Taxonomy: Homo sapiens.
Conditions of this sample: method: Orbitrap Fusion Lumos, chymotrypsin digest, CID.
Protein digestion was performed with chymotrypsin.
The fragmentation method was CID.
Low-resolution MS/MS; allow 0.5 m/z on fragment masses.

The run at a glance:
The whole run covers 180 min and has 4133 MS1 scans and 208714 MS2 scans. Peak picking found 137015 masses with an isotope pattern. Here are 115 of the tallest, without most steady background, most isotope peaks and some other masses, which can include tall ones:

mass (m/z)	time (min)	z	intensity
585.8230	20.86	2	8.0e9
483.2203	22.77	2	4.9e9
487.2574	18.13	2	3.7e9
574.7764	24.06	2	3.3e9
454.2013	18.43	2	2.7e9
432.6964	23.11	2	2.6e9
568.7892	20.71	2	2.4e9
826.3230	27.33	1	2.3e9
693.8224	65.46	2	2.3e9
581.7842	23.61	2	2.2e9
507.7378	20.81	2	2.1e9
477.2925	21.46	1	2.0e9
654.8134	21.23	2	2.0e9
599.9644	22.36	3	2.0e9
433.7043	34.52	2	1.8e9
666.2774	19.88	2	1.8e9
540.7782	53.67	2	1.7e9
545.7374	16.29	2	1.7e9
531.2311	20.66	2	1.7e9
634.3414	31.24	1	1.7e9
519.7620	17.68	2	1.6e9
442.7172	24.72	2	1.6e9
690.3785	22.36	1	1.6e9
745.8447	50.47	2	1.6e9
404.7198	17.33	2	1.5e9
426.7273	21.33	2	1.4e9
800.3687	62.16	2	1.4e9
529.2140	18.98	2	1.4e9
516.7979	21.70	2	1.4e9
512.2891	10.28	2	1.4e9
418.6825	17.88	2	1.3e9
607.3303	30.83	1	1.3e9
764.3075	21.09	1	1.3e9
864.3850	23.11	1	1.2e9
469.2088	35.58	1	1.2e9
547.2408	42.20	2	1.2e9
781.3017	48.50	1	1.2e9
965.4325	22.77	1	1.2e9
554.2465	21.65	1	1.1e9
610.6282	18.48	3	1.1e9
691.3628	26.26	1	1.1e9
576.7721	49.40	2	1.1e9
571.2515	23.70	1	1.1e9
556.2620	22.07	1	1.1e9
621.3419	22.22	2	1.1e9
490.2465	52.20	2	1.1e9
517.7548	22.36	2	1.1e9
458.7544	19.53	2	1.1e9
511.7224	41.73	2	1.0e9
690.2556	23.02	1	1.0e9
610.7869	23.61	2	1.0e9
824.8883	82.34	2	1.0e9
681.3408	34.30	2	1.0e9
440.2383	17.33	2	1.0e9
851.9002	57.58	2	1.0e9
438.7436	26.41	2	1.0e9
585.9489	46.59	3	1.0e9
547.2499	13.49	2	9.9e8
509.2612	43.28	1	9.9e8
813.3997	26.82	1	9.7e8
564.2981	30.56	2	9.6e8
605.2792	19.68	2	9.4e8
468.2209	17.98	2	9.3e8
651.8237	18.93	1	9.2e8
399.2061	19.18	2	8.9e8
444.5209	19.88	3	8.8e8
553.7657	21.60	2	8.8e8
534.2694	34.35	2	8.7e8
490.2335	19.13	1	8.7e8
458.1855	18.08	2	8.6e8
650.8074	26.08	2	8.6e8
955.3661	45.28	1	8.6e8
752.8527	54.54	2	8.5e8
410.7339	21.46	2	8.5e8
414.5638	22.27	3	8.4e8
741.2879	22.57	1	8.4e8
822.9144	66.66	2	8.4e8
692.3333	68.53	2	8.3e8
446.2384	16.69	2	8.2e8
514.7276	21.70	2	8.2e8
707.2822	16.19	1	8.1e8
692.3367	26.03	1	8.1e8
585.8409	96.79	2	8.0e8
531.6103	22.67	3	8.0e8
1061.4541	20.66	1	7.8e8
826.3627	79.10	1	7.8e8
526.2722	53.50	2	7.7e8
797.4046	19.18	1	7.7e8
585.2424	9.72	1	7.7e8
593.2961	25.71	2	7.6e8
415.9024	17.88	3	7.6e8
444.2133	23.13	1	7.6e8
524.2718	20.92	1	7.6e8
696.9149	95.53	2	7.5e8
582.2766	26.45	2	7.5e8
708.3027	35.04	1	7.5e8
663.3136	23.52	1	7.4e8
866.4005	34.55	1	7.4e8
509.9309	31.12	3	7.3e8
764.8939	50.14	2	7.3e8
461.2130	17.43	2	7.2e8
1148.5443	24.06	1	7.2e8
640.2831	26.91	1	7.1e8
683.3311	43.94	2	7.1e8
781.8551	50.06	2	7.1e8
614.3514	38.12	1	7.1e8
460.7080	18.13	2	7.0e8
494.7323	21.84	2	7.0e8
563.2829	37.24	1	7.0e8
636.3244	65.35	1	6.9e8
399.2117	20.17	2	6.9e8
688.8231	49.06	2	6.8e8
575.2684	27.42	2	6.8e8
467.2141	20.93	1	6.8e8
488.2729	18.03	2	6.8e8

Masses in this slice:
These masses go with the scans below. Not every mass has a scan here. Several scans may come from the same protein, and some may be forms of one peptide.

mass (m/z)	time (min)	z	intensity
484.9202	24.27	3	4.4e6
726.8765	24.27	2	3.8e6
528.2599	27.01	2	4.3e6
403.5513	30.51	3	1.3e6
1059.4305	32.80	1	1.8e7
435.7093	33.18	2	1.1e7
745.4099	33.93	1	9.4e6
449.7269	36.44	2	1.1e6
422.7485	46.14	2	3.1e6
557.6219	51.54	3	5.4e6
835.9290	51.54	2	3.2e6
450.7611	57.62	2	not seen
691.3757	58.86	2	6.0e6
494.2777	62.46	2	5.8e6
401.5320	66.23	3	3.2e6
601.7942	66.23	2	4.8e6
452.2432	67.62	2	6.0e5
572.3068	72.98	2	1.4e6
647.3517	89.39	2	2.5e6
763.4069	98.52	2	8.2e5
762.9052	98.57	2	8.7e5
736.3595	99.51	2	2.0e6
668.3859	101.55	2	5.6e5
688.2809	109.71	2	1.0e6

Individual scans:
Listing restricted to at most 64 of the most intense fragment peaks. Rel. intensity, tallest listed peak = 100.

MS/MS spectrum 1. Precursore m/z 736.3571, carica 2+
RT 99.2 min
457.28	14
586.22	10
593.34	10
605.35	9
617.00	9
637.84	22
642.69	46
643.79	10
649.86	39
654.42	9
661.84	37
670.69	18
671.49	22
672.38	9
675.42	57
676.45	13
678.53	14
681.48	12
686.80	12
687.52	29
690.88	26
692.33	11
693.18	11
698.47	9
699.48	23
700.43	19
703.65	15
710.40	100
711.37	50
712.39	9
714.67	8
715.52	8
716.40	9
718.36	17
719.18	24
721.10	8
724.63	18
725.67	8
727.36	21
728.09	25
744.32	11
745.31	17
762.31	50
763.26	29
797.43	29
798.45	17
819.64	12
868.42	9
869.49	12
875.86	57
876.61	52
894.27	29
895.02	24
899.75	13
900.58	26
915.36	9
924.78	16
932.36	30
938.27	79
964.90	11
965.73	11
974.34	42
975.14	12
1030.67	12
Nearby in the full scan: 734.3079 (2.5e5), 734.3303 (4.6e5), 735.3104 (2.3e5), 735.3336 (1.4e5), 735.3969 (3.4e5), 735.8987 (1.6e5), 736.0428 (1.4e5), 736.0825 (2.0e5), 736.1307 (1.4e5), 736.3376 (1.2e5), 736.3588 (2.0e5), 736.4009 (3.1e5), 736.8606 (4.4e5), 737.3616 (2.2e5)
Interpreted peaks: 710.40 y7 | 797.43 y8 | 868.42 y9 | 675.42 b6 | 762.31 b7 | 586.22 b5-H2O | 744.32 b7-H2O | 745.31 b7-NH3 | 727.36 p-H2O++ | 676.45 b6 M+1 | 711.37 y7 M+1 | 763.26 b7 M+1 | 798.45 y8 M+1
Candidate sequences: {"NN[+0.9840]ITC[+57.0215]ASPPEVVGL": "35%", "N[+0.9840]NITC[+57.0215]ASPPEVVGL": "15%"}
These differ only in where the modification sits.

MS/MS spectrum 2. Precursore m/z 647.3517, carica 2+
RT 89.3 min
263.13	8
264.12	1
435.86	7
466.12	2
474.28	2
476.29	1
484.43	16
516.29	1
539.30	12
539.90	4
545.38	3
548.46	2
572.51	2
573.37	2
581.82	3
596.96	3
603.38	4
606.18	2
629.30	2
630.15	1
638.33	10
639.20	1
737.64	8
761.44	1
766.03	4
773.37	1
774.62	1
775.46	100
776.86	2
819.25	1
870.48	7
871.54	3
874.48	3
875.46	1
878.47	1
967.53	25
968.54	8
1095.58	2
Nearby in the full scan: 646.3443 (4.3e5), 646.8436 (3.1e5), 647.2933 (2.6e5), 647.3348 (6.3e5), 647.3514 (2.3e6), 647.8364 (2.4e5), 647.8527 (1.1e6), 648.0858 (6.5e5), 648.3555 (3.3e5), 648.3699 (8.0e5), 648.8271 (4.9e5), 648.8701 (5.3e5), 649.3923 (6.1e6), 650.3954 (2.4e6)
Interpreted peaks: 474.28 y3 | 603.38 y4 | 870.48 y7 | 435.86 y7++ | 967.53 y8 | 484.43 y8++ | 596.96 y10++ | 545.38 b10++ | 539.30 y9-H2O++ | 638.33 p-H2O++ | 871.54 y7 M+1 | 968.54 y8 M+1
Candidate sequences: {"TPQPPGLERLW": "99%"}

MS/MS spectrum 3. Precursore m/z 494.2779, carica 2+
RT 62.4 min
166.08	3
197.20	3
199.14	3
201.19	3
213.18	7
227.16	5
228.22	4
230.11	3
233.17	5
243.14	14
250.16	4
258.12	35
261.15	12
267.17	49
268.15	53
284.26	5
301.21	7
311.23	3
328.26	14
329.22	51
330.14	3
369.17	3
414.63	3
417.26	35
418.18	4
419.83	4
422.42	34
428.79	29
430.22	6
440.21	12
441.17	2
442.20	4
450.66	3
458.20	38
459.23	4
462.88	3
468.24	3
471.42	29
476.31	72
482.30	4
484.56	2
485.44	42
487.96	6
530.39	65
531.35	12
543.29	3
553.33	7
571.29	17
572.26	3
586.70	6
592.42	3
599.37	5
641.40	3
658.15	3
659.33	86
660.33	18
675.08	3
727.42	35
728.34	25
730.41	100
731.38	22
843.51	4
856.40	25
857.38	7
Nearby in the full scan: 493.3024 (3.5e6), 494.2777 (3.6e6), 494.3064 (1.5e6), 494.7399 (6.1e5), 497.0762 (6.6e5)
Interpreted peaks: 261.15 y2 | 417.26 y3 | 530.39 y4 | 659.33 y5 | 730.41 y6 | 843.51 y7 | 422.42 y7++ | 258.12 b3 | 329.22 b4 | 458.20 b5 | 571.29 b6 | 727.42 b7 | 856.40 b8 | 428.79 b8++ | 243.14 y2-H2O | 641.40 y5-H2O | 311.23 b4-H2O | 440.21 b5-H2O | 553.33 b6-H2O | 230.11 a3 | 301.21 a4 | 430.22 a5 | 543.29 a6 | 485.44 p-H2O++ | 418.18 y3 M+1 | 441.17 b5-H2O M+1 | 459.23 b5 M+1 | 531.35 y4 M+1 | 572.26 b6 M+1 | 660.33 y5 M+1 | 731.38 y6 M+1 | 857.38 b8 M+1
Candidate sequences: {"SGLAELREL": "99%"}

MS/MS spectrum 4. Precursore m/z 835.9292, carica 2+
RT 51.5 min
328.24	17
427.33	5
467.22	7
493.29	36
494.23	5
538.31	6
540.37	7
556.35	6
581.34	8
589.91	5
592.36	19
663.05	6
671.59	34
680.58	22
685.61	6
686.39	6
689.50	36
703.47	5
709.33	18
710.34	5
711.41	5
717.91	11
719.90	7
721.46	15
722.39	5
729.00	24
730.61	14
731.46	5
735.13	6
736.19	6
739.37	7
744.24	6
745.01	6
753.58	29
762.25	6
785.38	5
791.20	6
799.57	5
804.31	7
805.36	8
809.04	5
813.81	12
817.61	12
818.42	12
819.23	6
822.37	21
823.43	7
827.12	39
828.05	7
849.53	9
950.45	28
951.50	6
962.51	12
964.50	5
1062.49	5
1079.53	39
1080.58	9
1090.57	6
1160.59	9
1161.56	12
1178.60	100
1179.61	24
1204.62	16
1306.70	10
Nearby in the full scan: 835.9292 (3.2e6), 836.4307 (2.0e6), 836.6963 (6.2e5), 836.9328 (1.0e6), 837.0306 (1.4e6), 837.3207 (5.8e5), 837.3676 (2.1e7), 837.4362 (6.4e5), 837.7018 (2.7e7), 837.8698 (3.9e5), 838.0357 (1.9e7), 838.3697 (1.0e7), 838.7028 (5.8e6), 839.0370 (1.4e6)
Interpreted peaks: 493.29 y5 | 592.36 y6 | 721.46 y7 | 849.53 y8 | 962.51 y9 | 1090.57 y10 | 1204.62 y11 | 671.59 y12++ | 729.00 y13++ | 785.38 y14++ | 467.22 b4 | 581.34 b5 | 709.33 b6 | 822.37 b7 | 950.45 b8 | 1079.53 b9 | 1178.60 b10 | 1306.70 b11 | 689.50 b12++ | 717.91 b13++ | 753.58 b14++ | 703.47 y7-H2O | 805.36 b7-NH3 | 1062.49 b9-NH3 | 1160.59 b10-H2O | 1161.56 b10-NH3 | 827.12 p-H2O++ | 494.23 y5 M+1 | 710.34 b6 M+1 | 722.39 y7 M+1 | 823.43 b7 M+1 | 951.50 b8 M+1 | 1080.58 b9 M+1 | 1179.61 b10 M+1
Candidate sequences: {"TLDHNQLQEVKAGAF": "99%"}

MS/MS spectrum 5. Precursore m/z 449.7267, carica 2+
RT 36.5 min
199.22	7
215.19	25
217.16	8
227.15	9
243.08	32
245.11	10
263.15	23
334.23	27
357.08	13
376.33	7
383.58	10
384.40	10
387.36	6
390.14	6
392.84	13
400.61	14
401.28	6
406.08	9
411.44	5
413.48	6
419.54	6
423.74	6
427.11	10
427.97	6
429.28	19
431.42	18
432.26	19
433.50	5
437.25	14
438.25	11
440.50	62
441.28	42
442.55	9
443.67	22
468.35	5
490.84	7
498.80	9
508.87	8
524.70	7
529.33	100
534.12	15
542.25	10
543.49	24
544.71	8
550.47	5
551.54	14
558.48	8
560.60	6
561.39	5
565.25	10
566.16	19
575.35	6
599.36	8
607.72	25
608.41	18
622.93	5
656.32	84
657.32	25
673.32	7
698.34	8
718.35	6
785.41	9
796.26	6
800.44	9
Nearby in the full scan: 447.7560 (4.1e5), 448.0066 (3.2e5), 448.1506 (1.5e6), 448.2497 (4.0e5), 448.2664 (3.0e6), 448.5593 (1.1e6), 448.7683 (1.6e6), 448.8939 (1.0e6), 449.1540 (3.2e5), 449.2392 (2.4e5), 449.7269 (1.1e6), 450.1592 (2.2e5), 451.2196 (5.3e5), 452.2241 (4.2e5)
Interpreted peaks: 429.28 y3 | 542.25 y4 | 656.32 y5 | 785.41 y6 | 243.08 b2 | 357.08 b3 | 215.19 a2 | 440.50 p-H2O++ | 657.32 y5 M+1
Candidate sequences: {"LENLC[+57.0215]HL": "99%"}

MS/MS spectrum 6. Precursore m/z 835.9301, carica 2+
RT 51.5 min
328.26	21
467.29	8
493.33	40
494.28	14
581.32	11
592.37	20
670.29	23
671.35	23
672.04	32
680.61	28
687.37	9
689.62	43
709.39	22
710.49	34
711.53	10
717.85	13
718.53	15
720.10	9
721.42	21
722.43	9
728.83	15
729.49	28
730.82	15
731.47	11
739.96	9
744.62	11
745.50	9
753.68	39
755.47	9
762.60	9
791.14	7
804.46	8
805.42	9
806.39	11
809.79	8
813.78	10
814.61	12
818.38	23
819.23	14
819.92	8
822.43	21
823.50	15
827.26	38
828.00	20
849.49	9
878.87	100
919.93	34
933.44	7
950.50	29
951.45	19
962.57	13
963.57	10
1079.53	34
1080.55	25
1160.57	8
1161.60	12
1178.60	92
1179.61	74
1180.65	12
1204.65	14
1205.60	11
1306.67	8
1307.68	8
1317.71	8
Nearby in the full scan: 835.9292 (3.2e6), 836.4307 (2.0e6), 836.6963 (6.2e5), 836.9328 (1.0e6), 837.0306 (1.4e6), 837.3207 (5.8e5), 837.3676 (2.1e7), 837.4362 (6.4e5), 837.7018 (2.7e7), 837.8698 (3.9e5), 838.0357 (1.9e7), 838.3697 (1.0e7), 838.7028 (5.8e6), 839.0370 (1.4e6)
Same precursor as scan 4 and at about the same time. Shared peaks include scan 4's b12++, b14++, y5, y6, y7, y8, y9 and y11.
Interpreted peaks: 493.33 y5 | 592.37 y6 | 721.42 y7 | 849.49 y8 | 962.57 y9 | 1204.65 y11 | 467.29 b4 | 581.32 b5 | 709.39 b6 | 822.43 b7 | 950.50 b8 | 1079.53 b9 | 1178.60 b10 | 1306.67 b11 | 689.62 b12++ | 753.68 b14++ | 804.46 b7-H2O | 805.42 b7-NH3 | 933.44 b8-NH3 | 1160.57 b10-H2O | 1161.60 b10-NH3 | 827.26 p-H2O++ | 494.28 y5 M+1 | 722.43 y7 M+1 | 951.45 b8 M+1 | 963.57 y9 M+1 | 1080.55 b9 M+1 | 1179.61 b10 M+1 | 1205.60 y11 M+1
Candidate sequences: {"TLDHNQLQEVKAGAF": "99%"}

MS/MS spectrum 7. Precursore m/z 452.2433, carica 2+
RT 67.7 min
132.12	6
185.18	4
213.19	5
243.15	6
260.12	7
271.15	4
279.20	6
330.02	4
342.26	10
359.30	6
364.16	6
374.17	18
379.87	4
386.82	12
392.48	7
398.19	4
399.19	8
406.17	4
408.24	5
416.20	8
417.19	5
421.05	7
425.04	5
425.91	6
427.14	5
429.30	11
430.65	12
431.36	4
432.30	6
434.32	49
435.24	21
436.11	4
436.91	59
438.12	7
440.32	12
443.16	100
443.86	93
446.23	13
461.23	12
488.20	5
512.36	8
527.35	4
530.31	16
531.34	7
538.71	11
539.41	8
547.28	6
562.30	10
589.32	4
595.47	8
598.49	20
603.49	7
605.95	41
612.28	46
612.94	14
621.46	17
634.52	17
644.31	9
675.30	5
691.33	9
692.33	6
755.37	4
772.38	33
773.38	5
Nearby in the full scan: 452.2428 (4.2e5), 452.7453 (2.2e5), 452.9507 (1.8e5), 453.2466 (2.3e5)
Interpreted peaks: 132.12 y1 | 260.12 y2 | 374.17 y3 | 461.23 y4 | 562.30 y5 | 675.30 y6 | 342.26 b3 | 530.31 b5 | 644.31 b6 | 772.38 b7 | 243.15 y2-NH3 | 512.36 b5-H2O | 755.37 b7-NH3 | 531.34 b5 M+1
Candidate sequences: {"LDLTSNQL": "95%"}

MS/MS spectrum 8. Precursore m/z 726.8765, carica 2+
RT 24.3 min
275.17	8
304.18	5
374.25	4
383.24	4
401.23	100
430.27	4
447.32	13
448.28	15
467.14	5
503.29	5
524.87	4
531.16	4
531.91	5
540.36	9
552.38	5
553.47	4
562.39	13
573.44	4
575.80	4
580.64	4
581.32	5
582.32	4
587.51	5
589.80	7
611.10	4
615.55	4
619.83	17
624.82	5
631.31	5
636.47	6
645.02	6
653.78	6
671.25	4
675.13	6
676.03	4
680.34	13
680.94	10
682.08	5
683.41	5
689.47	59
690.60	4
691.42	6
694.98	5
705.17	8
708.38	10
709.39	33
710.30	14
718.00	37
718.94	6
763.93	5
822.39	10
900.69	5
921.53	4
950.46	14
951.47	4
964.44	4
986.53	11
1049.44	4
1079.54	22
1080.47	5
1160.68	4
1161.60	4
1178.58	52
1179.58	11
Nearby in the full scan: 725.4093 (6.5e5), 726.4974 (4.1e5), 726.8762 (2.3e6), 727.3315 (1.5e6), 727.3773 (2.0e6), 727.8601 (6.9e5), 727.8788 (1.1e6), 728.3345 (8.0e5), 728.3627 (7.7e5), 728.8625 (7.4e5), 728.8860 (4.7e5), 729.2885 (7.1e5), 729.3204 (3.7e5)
Against scan 4, this peptide measures about 218.11 Da lighter. Shared peaks include scan 4's b4, b5, b6, b7, b8, b9, b10 and b12++. Shifted by that mass: scan 4's y5 to 275.17 (y3 here), y6 to 374.25 (y4 here), y7 to 503.29 (y5 here), y8 to 631.31 (y6 here), y11 to 986.53 (y9 here).
Interpreted peaks: 275.17 y3 | 374.25 y4 | 503.29 y5 | 631.31 y6 | 986.53 y9 | 562.39 y10++ | 619.83 y11++ | 467.14 b4 | 581.32 b5 | 709.39 b6 | 822.39 b7 | 950.46 b8 | 1079.54 b9 | 540.36 b9++ | 1178.58 b10 | 689.47 b12++ | 1161.60 b10-NH3 | 718.00 p-H2O++ | 710.30 b6 M+1 | 951.47 b8 M+1 | 1080.47 b9 M+1 | 1179.58 b10 M+1
Candidate sequences: {"TLDHNQLQEVKAG": "99%"}

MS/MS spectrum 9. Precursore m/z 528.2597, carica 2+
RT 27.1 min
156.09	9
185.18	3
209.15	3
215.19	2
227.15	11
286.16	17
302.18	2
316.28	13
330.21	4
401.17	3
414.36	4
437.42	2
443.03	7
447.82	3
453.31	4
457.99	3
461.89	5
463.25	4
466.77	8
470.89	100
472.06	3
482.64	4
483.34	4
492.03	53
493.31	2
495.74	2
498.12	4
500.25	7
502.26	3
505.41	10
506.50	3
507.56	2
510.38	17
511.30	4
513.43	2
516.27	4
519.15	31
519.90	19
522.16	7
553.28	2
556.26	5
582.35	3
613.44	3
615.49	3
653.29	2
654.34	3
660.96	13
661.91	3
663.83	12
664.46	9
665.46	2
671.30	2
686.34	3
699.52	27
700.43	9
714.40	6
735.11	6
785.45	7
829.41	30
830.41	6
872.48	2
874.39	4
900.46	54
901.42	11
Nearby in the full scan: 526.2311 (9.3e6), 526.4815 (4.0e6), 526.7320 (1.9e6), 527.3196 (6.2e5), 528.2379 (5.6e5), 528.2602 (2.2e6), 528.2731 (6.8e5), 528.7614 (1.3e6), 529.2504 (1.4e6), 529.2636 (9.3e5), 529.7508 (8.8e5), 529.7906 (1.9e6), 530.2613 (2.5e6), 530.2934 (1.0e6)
Interpreted peaks: 156.09 y1 | 227.15 y2 | 556.26 y5 | 671.30 y6 | 470.89 y8++ | 500.25 b4 | 613.44 b5 | 829.41 b7 | 900.46 b8 | 209.15 y2-H2O | 653.29 y6-H2O | 872.48 a8 | 519.15 p-H2O++ | 830.41 b7 M+1 | 901.42 b8 M+1
Candidate sequences: {"DLRDLSEAH": "99%"}

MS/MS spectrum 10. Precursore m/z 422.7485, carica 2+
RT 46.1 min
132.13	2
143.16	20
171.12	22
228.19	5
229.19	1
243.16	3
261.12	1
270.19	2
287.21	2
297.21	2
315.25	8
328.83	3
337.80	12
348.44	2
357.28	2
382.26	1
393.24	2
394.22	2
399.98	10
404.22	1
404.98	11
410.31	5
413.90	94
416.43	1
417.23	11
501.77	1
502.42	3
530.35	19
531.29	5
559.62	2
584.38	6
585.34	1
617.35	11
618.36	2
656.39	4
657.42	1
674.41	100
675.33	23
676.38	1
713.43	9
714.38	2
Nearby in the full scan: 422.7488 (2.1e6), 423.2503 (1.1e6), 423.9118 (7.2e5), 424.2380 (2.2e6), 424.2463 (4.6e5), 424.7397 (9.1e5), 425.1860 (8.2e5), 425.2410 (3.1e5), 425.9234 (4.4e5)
Interpreted peaks: 132.13 y1 | 417.23 y3 | 530.35 y4 | 617.35 y5 | 674.41 y6 | 337.80 y6++ | 394.22 y7++ | 171.12 b2 | 228.19 b3 | 315.25 b4 | 584.38 b6 | 713.43 b7 | 357.28 b7++ | 243.16 y2-H2O | 656.39 y6-H2O | 328.83 y6-H2O++ | 410.31 b5-H2O | 143.16 a2 | 413.90 p-H2O++ | 531.29 y4 M+1 | 585.34 b6 M+1 | 618.36 y5 M+1 | 675.33 y6 M+1 | 714.38 b7 M+1
Candidate sequences: {"GLGSLREL": "99%"}

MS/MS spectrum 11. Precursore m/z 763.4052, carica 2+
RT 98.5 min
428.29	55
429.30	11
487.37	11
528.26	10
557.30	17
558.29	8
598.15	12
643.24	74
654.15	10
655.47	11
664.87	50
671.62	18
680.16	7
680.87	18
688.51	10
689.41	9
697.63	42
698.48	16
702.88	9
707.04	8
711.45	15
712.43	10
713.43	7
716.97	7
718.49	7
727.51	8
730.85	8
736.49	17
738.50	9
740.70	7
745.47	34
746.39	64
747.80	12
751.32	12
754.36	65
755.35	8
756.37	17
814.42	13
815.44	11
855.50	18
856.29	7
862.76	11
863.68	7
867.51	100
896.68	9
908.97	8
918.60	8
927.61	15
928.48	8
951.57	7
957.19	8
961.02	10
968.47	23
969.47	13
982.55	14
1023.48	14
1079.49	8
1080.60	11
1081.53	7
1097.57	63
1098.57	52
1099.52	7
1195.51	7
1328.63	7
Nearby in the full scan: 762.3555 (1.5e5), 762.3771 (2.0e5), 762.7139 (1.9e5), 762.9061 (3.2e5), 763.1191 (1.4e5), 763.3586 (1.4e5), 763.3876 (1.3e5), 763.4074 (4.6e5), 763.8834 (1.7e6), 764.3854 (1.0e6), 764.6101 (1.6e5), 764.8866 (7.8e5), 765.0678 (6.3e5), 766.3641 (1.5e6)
Interpreted peaks: 428.29 y4 | 557.30 y5 | 814.42 y8 | 927.61 y9 | 598.15 b6 | 711.45 b7 | 855.50 b9 | 968.47 b10 | 1097.57 b11 | 751.32 b8-NH3 | 951.57 b10-NH3 | 1079.49 b11-H2O | 1080.60 b11-NH3 | 429.30 y4 M+1 | 558.29 y5 M+1 | 928.48 y9 M+1 | 969.47 b10 M+1 | 1081.53 b11-NH3 M+1 | 1098.57 b11 M+1
Candidate sequences: {"NLQGGQLGSLEPQAL picked at isotope +1": "90%"}

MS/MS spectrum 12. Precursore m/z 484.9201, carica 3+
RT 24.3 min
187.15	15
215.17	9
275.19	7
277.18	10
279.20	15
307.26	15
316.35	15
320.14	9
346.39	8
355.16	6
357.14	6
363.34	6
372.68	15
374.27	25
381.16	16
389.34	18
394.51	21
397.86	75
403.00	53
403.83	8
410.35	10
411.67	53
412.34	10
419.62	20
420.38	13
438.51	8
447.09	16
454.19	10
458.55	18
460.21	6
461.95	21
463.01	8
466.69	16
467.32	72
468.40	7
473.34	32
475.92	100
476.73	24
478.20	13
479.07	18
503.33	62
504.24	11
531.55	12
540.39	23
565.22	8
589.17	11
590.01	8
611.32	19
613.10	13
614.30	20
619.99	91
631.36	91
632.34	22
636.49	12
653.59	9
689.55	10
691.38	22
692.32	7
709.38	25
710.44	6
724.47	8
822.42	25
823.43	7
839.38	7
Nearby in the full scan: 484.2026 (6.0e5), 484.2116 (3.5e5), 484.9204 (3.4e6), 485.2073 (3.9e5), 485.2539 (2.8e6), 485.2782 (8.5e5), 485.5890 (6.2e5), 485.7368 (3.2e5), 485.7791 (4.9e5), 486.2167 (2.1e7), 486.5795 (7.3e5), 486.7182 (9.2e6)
The same neutral mass as scan 8, in a different charge state and at about the same time. The peaks in common include scan 8's b7, b9++, b12++, y3, y4, y5, y6 and y11++.
Interpreted peaks: 275.19 y3 | 374.27 y4 | 503.33 y5 | 631.36 y6 | 316.35 y6++ | 372.68 y7++ | 619.99 y11++ | 215.17 b2 | 467.32 b4 | 709.38 b6 | 355.16 b6++ | 822.42 b7 | 411.67 b7++ | 475.92 b8++ | 540.39 b9++ | 689.55 b12++ | 691.38 b6-H2O | 346.39 b6-H2O++ | 187.15 a2 | 479.07 p-H2O+++ | 468.40 b4 M+1 | 504.24 y5 M+1 | 632.34 y6 M+1 | 710.44 b6 M+1 | 823.43 b7 M+1
Candidate sequences: {"TLDHNQLQEVKAG": "99%"}

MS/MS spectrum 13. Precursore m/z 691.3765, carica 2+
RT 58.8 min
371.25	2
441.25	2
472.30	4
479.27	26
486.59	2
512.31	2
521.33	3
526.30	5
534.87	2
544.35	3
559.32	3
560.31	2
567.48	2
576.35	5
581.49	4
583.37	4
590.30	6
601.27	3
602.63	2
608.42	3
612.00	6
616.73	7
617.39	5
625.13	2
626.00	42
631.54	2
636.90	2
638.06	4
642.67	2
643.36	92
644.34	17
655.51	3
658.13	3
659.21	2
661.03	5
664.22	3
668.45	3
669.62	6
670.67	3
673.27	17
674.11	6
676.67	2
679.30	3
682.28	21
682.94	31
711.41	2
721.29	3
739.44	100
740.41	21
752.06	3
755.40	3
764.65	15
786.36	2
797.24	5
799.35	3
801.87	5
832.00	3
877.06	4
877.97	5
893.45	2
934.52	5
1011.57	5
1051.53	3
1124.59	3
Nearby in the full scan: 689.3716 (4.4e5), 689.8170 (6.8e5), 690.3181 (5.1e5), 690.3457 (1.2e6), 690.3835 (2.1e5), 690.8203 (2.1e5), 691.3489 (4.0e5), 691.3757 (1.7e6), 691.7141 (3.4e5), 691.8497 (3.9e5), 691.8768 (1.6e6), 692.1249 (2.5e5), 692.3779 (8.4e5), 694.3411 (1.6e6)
Interpreted peaks: 643.36 y7 | 799.35 y9 | 1011.57 y11 | 1124.59 y12 | 371.25 b3 | 583.37 b5 | 739.44 b7 | 893.45 b9 | 1051.53 b11 | 626.00 b13++ | 472.30 y5-NH3 | 682.28 p-H2O++ | 644.34 y7 M+1 | 740.41 b7 M+1
Candidate sequences: {"TRLPDGVPGGTQAL": "99%"}

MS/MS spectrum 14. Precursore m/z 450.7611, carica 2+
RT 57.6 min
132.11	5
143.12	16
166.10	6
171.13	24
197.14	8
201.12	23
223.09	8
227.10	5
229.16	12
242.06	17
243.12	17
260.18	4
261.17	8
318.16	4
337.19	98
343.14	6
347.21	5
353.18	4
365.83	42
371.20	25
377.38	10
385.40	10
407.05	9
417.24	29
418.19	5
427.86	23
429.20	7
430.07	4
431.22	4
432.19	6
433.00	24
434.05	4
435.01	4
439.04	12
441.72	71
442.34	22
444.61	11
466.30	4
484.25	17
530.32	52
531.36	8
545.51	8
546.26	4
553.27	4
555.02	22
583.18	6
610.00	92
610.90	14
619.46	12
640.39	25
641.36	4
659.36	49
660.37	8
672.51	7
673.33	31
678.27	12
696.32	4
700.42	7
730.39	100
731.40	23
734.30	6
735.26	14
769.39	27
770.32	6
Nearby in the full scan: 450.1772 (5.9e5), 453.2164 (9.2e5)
Relative to scan 3, the neutral mass is about 87.03 Da lighter. Recurring here: that scan's y2, y3, y4, y5 and y6. Shifted by that mass: scan 3's b3 to 171.13 (b2 here), b4 to 242.06 (b3 here), b5 to 371.20 (b4 here), b6 to 484.25 (b5 here), b7 to 640.39 (b6 here).
Interpreted peaks: 132.11 y1 | 261.17 y2 | 417.24 y3 | 530.32 y4 | 659.36 y5 | 730.39 y6 | 365.83 y6++ | 171.13 b2 | 242.06 b3 | 371.20 b4 | 484.25 b5 | 640.39 b6 | 769.39 b7 | 385.40 b7++ | 243.12 y2-H2O | 353.18 b4-H2O | 466.30 b5-H2O | 143.12 a2 | 343.14 a4 | 441.72 p-H2O++ | 418.19 y3 M+1 | 531.36 y4 M+1 | 660.37 y5 M+1 | 731.40 y6 M+1 | 770.32 b7 M+1
Candidate sequences: {"GLAELREL": "99%"}

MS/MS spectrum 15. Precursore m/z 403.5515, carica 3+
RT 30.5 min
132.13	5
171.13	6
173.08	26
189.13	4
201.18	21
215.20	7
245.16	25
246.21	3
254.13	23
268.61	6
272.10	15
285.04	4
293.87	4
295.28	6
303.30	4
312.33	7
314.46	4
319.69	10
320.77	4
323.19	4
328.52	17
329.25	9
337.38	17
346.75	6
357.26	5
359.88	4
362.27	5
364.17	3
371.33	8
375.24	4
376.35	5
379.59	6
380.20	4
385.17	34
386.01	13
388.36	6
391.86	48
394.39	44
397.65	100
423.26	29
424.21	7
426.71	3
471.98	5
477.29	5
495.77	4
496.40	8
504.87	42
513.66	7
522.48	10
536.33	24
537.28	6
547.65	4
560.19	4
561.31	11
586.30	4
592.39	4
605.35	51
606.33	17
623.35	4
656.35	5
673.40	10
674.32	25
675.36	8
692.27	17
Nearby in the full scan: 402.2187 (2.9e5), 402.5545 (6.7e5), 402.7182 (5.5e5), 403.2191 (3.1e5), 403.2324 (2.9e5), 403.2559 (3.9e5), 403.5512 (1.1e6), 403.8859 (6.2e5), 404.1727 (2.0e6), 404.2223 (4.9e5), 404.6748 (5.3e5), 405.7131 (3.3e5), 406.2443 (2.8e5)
Interpreted peaks: 423.26 y3 | 536.33 y4 | 623.35 y5 | 312.33 y5++ | 504.87 y8++ | 561.31 y9++ | 201.18 b2 | 357.26 b3 | 586.30 b5 | 673.40 b6 | 337.38 b6++ | 522.48 b9++ | 173.08 a2 | 329.25 a3 | 397.65 p-H2O+++ | 424.21 y3 M+1 | 537.28 y4 M+1
Candidate sequences: {"SLRN[+0.9840]NSLRTF": "50%", "SLRNN[+0.9840]SLRTF": "45%"}
These differ only in where the modification sits.

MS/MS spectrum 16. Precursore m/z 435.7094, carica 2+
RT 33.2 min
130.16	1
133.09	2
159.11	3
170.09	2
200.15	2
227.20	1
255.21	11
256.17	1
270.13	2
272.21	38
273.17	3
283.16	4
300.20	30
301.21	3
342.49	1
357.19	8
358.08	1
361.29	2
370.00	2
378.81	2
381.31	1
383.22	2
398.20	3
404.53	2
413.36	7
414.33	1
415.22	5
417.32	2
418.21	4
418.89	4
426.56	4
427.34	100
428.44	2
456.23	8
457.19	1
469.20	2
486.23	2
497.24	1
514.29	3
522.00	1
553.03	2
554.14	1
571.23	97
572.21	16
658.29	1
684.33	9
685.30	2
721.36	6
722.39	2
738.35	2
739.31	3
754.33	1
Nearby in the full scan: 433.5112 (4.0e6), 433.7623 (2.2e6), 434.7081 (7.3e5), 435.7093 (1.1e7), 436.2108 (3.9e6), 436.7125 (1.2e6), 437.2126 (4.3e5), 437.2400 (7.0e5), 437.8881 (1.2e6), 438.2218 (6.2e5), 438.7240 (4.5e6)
Interpreted peaks: 133.09 y1 | 357.19 y3 | 456.23 y4 | 571.23 y5 | 684.33 y6 | 300.20 b2 | 415.22 b3 | 514.29 b4 | 738.35 b6 | 283.16 b2-NH3 | 398.20 b3-NH3 | 721.36 b6-NH3 | 272.21 a2 | 358.08 y3 M+1 | 457.19 y4 M+1 | 572.21 y5 M+1 | 685.30 y6 M+1 | 722.39 b6-NH3 M+1
Candidate sequences: {"WLDVSHN": "99%"}

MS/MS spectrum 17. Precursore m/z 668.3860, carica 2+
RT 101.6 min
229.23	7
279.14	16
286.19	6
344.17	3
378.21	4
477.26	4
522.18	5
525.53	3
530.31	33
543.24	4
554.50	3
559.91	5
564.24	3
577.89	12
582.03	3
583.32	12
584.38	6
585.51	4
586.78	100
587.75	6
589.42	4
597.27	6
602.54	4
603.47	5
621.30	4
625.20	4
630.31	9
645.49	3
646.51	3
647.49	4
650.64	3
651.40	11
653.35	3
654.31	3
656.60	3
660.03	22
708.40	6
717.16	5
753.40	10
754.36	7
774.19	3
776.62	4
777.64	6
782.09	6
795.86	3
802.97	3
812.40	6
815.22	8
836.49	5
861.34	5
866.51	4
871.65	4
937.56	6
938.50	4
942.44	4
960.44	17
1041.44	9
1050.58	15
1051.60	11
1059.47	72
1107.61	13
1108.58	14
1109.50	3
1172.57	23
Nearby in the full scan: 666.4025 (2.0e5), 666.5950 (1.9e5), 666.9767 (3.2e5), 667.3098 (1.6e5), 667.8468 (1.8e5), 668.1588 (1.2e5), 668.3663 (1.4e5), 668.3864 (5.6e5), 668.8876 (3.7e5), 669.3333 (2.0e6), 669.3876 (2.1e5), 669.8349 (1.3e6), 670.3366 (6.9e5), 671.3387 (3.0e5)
Interpreted peaks: 229.23 y2 | 286.19 y3 | 753.40 y8 | 583.32 b5 | 937.56 b9 | 1050.58 b10 | 1107.61 b11 | 584.38 b5 M+1 | 938.50 b9 M+1 | 1051.60 b10 M+1
Candidate sequences: {"RLAELPADALGPL": "90%"}

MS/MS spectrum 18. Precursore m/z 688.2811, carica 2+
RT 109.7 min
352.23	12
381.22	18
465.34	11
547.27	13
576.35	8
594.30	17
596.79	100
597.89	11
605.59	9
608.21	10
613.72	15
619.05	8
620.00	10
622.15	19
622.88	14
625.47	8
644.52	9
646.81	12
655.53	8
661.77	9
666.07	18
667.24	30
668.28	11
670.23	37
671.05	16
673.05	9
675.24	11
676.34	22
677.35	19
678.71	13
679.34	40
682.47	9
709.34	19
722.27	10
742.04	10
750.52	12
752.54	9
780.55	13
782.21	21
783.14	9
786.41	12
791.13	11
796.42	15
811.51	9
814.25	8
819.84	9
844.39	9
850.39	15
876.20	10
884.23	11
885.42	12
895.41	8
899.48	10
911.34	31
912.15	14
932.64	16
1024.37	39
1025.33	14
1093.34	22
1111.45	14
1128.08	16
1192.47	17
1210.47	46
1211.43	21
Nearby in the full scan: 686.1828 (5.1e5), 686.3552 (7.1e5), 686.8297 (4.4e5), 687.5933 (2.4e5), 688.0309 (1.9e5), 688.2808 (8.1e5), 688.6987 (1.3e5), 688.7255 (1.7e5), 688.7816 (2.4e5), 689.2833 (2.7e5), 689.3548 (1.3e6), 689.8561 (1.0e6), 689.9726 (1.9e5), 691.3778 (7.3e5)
Interpreted peaks: 352.23 y3 | 465.34 y4 | 594.30 y5 | 709.34 y6 | 895.41 y8 | 667.24 b6 | 782.21 b7 | 911.34 b8 | 1024.37 b9 | 1111.45 b10 | 1210.47 b11 | 576.35 y5-H2O | 1093.34 b10-H2O | 1192.47 b11-H2O | 679.34 p-H2O++ | 668.28 b6 M+1 | 783.14 b7 M+1 | 912.15 b8 M+1 | 1025.33 b9 M+1 | 1211.43 b11 M+1
Candidate sequences: {"SYDDDADELSVF": "99%"}

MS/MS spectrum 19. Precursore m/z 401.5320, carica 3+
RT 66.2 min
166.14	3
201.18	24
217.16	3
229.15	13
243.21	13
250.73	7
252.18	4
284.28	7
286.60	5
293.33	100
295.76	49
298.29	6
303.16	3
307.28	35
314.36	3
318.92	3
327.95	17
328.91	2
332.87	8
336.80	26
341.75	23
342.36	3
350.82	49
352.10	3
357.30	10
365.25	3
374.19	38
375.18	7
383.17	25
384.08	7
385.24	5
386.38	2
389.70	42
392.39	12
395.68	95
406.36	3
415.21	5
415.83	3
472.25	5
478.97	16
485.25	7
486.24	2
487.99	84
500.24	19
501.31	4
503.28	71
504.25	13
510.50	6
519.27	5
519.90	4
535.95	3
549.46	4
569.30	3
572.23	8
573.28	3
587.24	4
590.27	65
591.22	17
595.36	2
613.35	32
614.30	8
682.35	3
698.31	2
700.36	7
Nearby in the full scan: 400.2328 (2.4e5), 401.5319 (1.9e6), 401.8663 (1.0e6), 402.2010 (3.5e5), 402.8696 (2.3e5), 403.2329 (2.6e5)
Compared with scan 9, the neutral mass is about 147.07 Da heavier. Shared peaks include that scan's b4 and b5. Shifted by that mass: that scan's y1 to 303.16 (y2 here), y2 to 374.19 (y3 here).
Interpreted peaks: 166.14 y1 | 303.16 y2 | 374.19 y3 | 503.28 y4 | 590.27 y5 | 295.76 y5++ | 487.99 y8++ | 229.15 b2 | 500.24 b4 | 613.35 b5 | 307.28 b5++ | 700.36 b6 | 350.82 b6++ | 415.21 b7++ | 519.27 b9++ | 485.25 y4-H2O | 478.97 y8-H2O++ | 595.36 b5-H2O | 682.35 b6-H2O | 341.75 b6-H2O++ | 201.18 a2 | 357.30 a3 or y9-H2O+++ | 395.68 p-H2O+++ | 375.18 y3 M+1 | 486.24 y4-H2O M+1 | 501.31 b4 M+1 | 504.25 y4 M+1 | 591.22 y5 M+1 | 614.30 b5 M+1
Candidate sequences: {"DLRDLSEAHF": "99%"}

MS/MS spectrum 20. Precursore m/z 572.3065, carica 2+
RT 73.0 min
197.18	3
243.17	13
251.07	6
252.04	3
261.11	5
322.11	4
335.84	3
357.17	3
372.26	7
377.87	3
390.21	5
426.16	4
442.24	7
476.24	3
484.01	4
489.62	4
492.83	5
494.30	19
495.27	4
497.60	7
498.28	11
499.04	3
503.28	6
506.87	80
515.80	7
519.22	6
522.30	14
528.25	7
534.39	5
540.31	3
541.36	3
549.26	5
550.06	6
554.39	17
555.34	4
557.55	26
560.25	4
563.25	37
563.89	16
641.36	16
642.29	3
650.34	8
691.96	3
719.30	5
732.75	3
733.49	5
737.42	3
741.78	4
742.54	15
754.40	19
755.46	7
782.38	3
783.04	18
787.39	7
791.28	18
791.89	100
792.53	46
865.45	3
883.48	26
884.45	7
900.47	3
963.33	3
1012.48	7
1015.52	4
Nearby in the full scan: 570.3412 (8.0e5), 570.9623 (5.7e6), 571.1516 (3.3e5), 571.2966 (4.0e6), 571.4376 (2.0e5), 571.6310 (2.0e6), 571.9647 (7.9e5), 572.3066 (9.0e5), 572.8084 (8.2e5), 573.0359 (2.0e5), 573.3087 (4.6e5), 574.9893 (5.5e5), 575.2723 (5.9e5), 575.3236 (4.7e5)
Interpreted peaks: 261.11 y2 | 390.21 y3 | 503.28 y4 | 650.34 y5 | 787.39 y6 | 900.47 y7 | 1015.52 y8 | 357.17 b3 | 494.30 b4 | 641.36 b5 | 754.40 b6 | 883.48 b7 | 1012.48 b8 | 506.87 b8++ | 243.17 y2-H2O | 372.26 y3-H2O | 476.24 b4-H2O | 737.42 b6-NH3 | 865.45 b7-H2O | 563.25 p-H2O++ | 495.27 b4 M+1 | 642.29 b5 M+1 | 755.46 b6 M+1 | 884.45 b7 M+1
Candidate sequences: {"KDLHFLEEL": "99%"}

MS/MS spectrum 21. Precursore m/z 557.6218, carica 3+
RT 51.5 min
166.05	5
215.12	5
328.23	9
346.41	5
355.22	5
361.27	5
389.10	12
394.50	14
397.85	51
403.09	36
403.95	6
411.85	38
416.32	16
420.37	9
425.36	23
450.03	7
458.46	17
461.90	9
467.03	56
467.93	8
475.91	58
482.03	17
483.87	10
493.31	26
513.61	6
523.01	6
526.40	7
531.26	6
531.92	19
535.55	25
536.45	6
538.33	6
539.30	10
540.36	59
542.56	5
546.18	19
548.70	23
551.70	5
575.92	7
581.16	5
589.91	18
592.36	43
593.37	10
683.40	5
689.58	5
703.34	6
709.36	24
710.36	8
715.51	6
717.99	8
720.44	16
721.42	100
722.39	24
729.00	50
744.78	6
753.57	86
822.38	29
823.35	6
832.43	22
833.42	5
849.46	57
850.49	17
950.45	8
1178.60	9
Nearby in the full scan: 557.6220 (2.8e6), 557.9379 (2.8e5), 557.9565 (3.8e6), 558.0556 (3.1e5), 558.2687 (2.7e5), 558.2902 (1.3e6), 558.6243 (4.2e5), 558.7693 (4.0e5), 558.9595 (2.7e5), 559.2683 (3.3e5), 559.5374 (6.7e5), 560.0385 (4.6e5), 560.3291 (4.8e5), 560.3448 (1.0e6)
The same neutral mass as scan 4, in a different charge state and at about the same time. The peaks in common include scan 4's b12++, b13++, b14++, y5, y6, y7, y8 and y13++.
Interpreted peaks: 166.05 y1 | 493.31 y5 | 592.36 y6 | 721.42 y7 | 361.27 y7++ | 849.46 y8 | 425.36 y8++ | 482.03 y9++ | 546.18 y10++ | 729.00 y13++ | 215.12 b2 | 709.36 b6 | 355.22 b6++ | 822.38 b7 | 411.85 b7++ | 950.45 b8 | 475.91 b8++ | 540.36 b9++ | 1178.60 b10 | 589.91 b10++ | 689.58 b12++ | 717.99 b13++ | 753.57 b14++ | 832.43 y8-NH3 | 416.32 y8-H2O++ | 531.26 b9-H2O++ | 551.70 p-H2O+++ | 593.37 y6 M+1 | 710.36 b6 M+1 | 722.39 y7 M+1 | 823.35 b7 M+1 | 833.42 y8-NH3 M+1 | 850.49 y8 M+1
Candidate sequences: {"TLDHNQLQEVKAGAF": "99%"}

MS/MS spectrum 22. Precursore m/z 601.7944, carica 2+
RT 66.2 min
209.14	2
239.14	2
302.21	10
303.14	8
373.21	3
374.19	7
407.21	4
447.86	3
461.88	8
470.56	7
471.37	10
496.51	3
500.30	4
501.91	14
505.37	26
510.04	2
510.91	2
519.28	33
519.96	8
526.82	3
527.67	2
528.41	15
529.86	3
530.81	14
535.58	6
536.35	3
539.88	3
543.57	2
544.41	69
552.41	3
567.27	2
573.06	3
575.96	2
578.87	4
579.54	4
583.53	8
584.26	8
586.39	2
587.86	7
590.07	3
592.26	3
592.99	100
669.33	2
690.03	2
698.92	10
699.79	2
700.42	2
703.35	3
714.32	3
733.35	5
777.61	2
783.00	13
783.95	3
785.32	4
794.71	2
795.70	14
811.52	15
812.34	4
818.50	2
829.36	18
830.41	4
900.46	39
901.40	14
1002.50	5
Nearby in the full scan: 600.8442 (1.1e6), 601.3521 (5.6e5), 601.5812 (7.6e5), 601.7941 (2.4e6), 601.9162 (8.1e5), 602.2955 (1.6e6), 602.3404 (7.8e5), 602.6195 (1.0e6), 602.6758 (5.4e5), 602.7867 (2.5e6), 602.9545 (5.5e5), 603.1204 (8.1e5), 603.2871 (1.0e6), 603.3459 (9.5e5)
The same neutral mass as scan 19, in a different charge state and at about the same time. The peaks in common include scan 19's b4, b6, b9++ and y3.
Interpreted peaks: 374.19 y3 | 703.35 y6 | 544.41 y9++ | 500.30 b4 | 700.42 b6 | 829.36 b7 | 900.46 b8 | 519.28 b9++ | 811.52 b7-H2O | 592.99 p-H2O++ | 830.41 b7 M+1 | 901.40 b8 M+1
Candidate sequences: {"DLRDLSEAHF": "99%"}

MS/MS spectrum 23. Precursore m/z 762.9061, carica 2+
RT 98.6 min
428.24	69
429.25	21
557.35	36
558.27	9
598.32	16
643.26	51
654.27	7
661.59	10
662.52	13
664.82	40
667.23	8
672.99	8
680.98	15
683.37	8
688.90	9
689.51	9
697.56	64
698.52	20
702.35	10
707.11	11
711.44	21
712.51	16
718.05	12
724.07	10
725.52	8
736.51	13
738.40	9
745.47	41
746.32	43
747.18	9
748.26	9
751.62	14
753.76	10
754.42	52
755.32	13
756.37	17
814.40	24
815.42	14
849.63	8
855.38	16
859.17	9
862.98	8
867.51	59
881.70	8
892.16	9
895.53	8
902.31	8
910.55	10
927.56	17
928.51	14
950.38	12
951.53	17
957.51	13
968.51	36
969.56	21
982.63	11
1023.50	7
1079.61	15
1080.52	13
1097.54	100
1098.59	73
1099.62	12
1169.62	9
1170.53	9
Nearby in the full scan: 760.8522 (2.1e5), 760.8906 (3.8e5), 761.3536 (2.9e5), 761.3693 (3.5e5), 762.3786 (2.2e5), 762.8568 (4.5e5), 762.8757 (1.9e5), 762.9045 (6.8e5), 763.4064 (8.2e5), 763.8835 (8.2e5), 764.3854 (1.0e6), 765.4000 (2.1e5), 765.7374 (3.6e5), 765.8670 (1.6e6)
Interpreted peaks: 428.24 y4 | 557.35 y5 | 814.40 y8 | 927.56 y9 | 1169.62 y12 | 598.32 b6 | 711.44 b7 | 855.38 b9 | 968.51 b10 | 1097.54 b11 | 951.53 b10-NH3 | 1079.61 b11-H2O | 753.76 p-H2O++ | 429.25 y4 M+1 | 558.27 y5 M+1 | 815.42 y8 M+1 | 969.56 b10 M+1 | 1098.59 b11 M+1
Candidate sequences: {"NLQGGQLGSLEPQAL": "90%"}

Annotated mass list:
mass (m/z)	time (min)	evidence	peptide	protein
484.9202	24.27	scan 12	TLDHNQLQEVKAG	IGFALS
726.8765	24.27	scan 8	TLDHNQLQEVKAG	IGFALS
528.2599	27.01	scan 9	DLRDLSEAH	IGFALS
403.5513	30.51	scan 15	SLRN[+0.9840]NSLRTF (site uncertain)	IGFALS
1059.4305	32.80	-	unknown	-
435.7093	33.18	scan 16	WLDVSHN	IGFALS
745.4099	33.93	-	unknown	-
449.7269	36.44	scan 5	LENLC[+57.0215]HL	IGFALS
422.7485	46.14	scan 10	GLGSLREL	IGFALS
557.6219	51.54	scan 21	TLDHNQLQEVKAGAF	IGFALS
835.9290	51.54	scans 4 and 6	TLDHNQLQEVKAGAF	IGFALS
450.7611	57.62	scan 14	GLAELREL	IGFALS
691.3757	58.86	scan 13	TRLPDGVPGGTQAL	IGFALS
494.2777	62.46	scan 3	SGLAELREL	IGFALS
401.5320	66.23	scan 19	DLRDLSEAHF	IGFALS
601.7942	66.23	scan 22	DLRDLSEAHF	IGFALS
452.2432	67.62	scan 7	LDLTSNQL	IGFALS
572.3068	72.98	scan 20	KDLHFLEEL	IGFALS
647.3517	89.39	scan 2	TPQPPGLERLW	IGFALS
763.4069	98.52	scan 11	NLQGGQLGSLEPQAL picked at isotope +1	IGFALS
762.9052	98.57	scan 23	NLQGGQLGSLEPQAL	IGFALS
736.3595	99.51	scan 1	NN[+0.9840]ITC[+57.0215]ASPPEVVGL (only a guess)	IGFALS, if the peptide is right
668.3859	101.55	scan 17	RLAELPADALGPL	IGFALS
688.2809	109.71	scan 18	SYDDDADELSVF	IGFALS

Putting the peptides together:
- Scans 2, 3, 4, 5, 6, 7, 8, 9, 10, 11, 12, 13, 14, 15, 16, 17, 18, 19, 20, 21, 22 and 23: 17 peptides of Insulin-like growth factor-binding protein complex acid labile subunit (IGFALS, P35858). These scans cover residues 48-59, 66-79, 104-118, 121-127, 192-199, 215-223, 311-319, 344-358, 439-446, 469-481, 486-492, 512-532 and 593-602 of its 605 residues. Scan 1 may belong here too.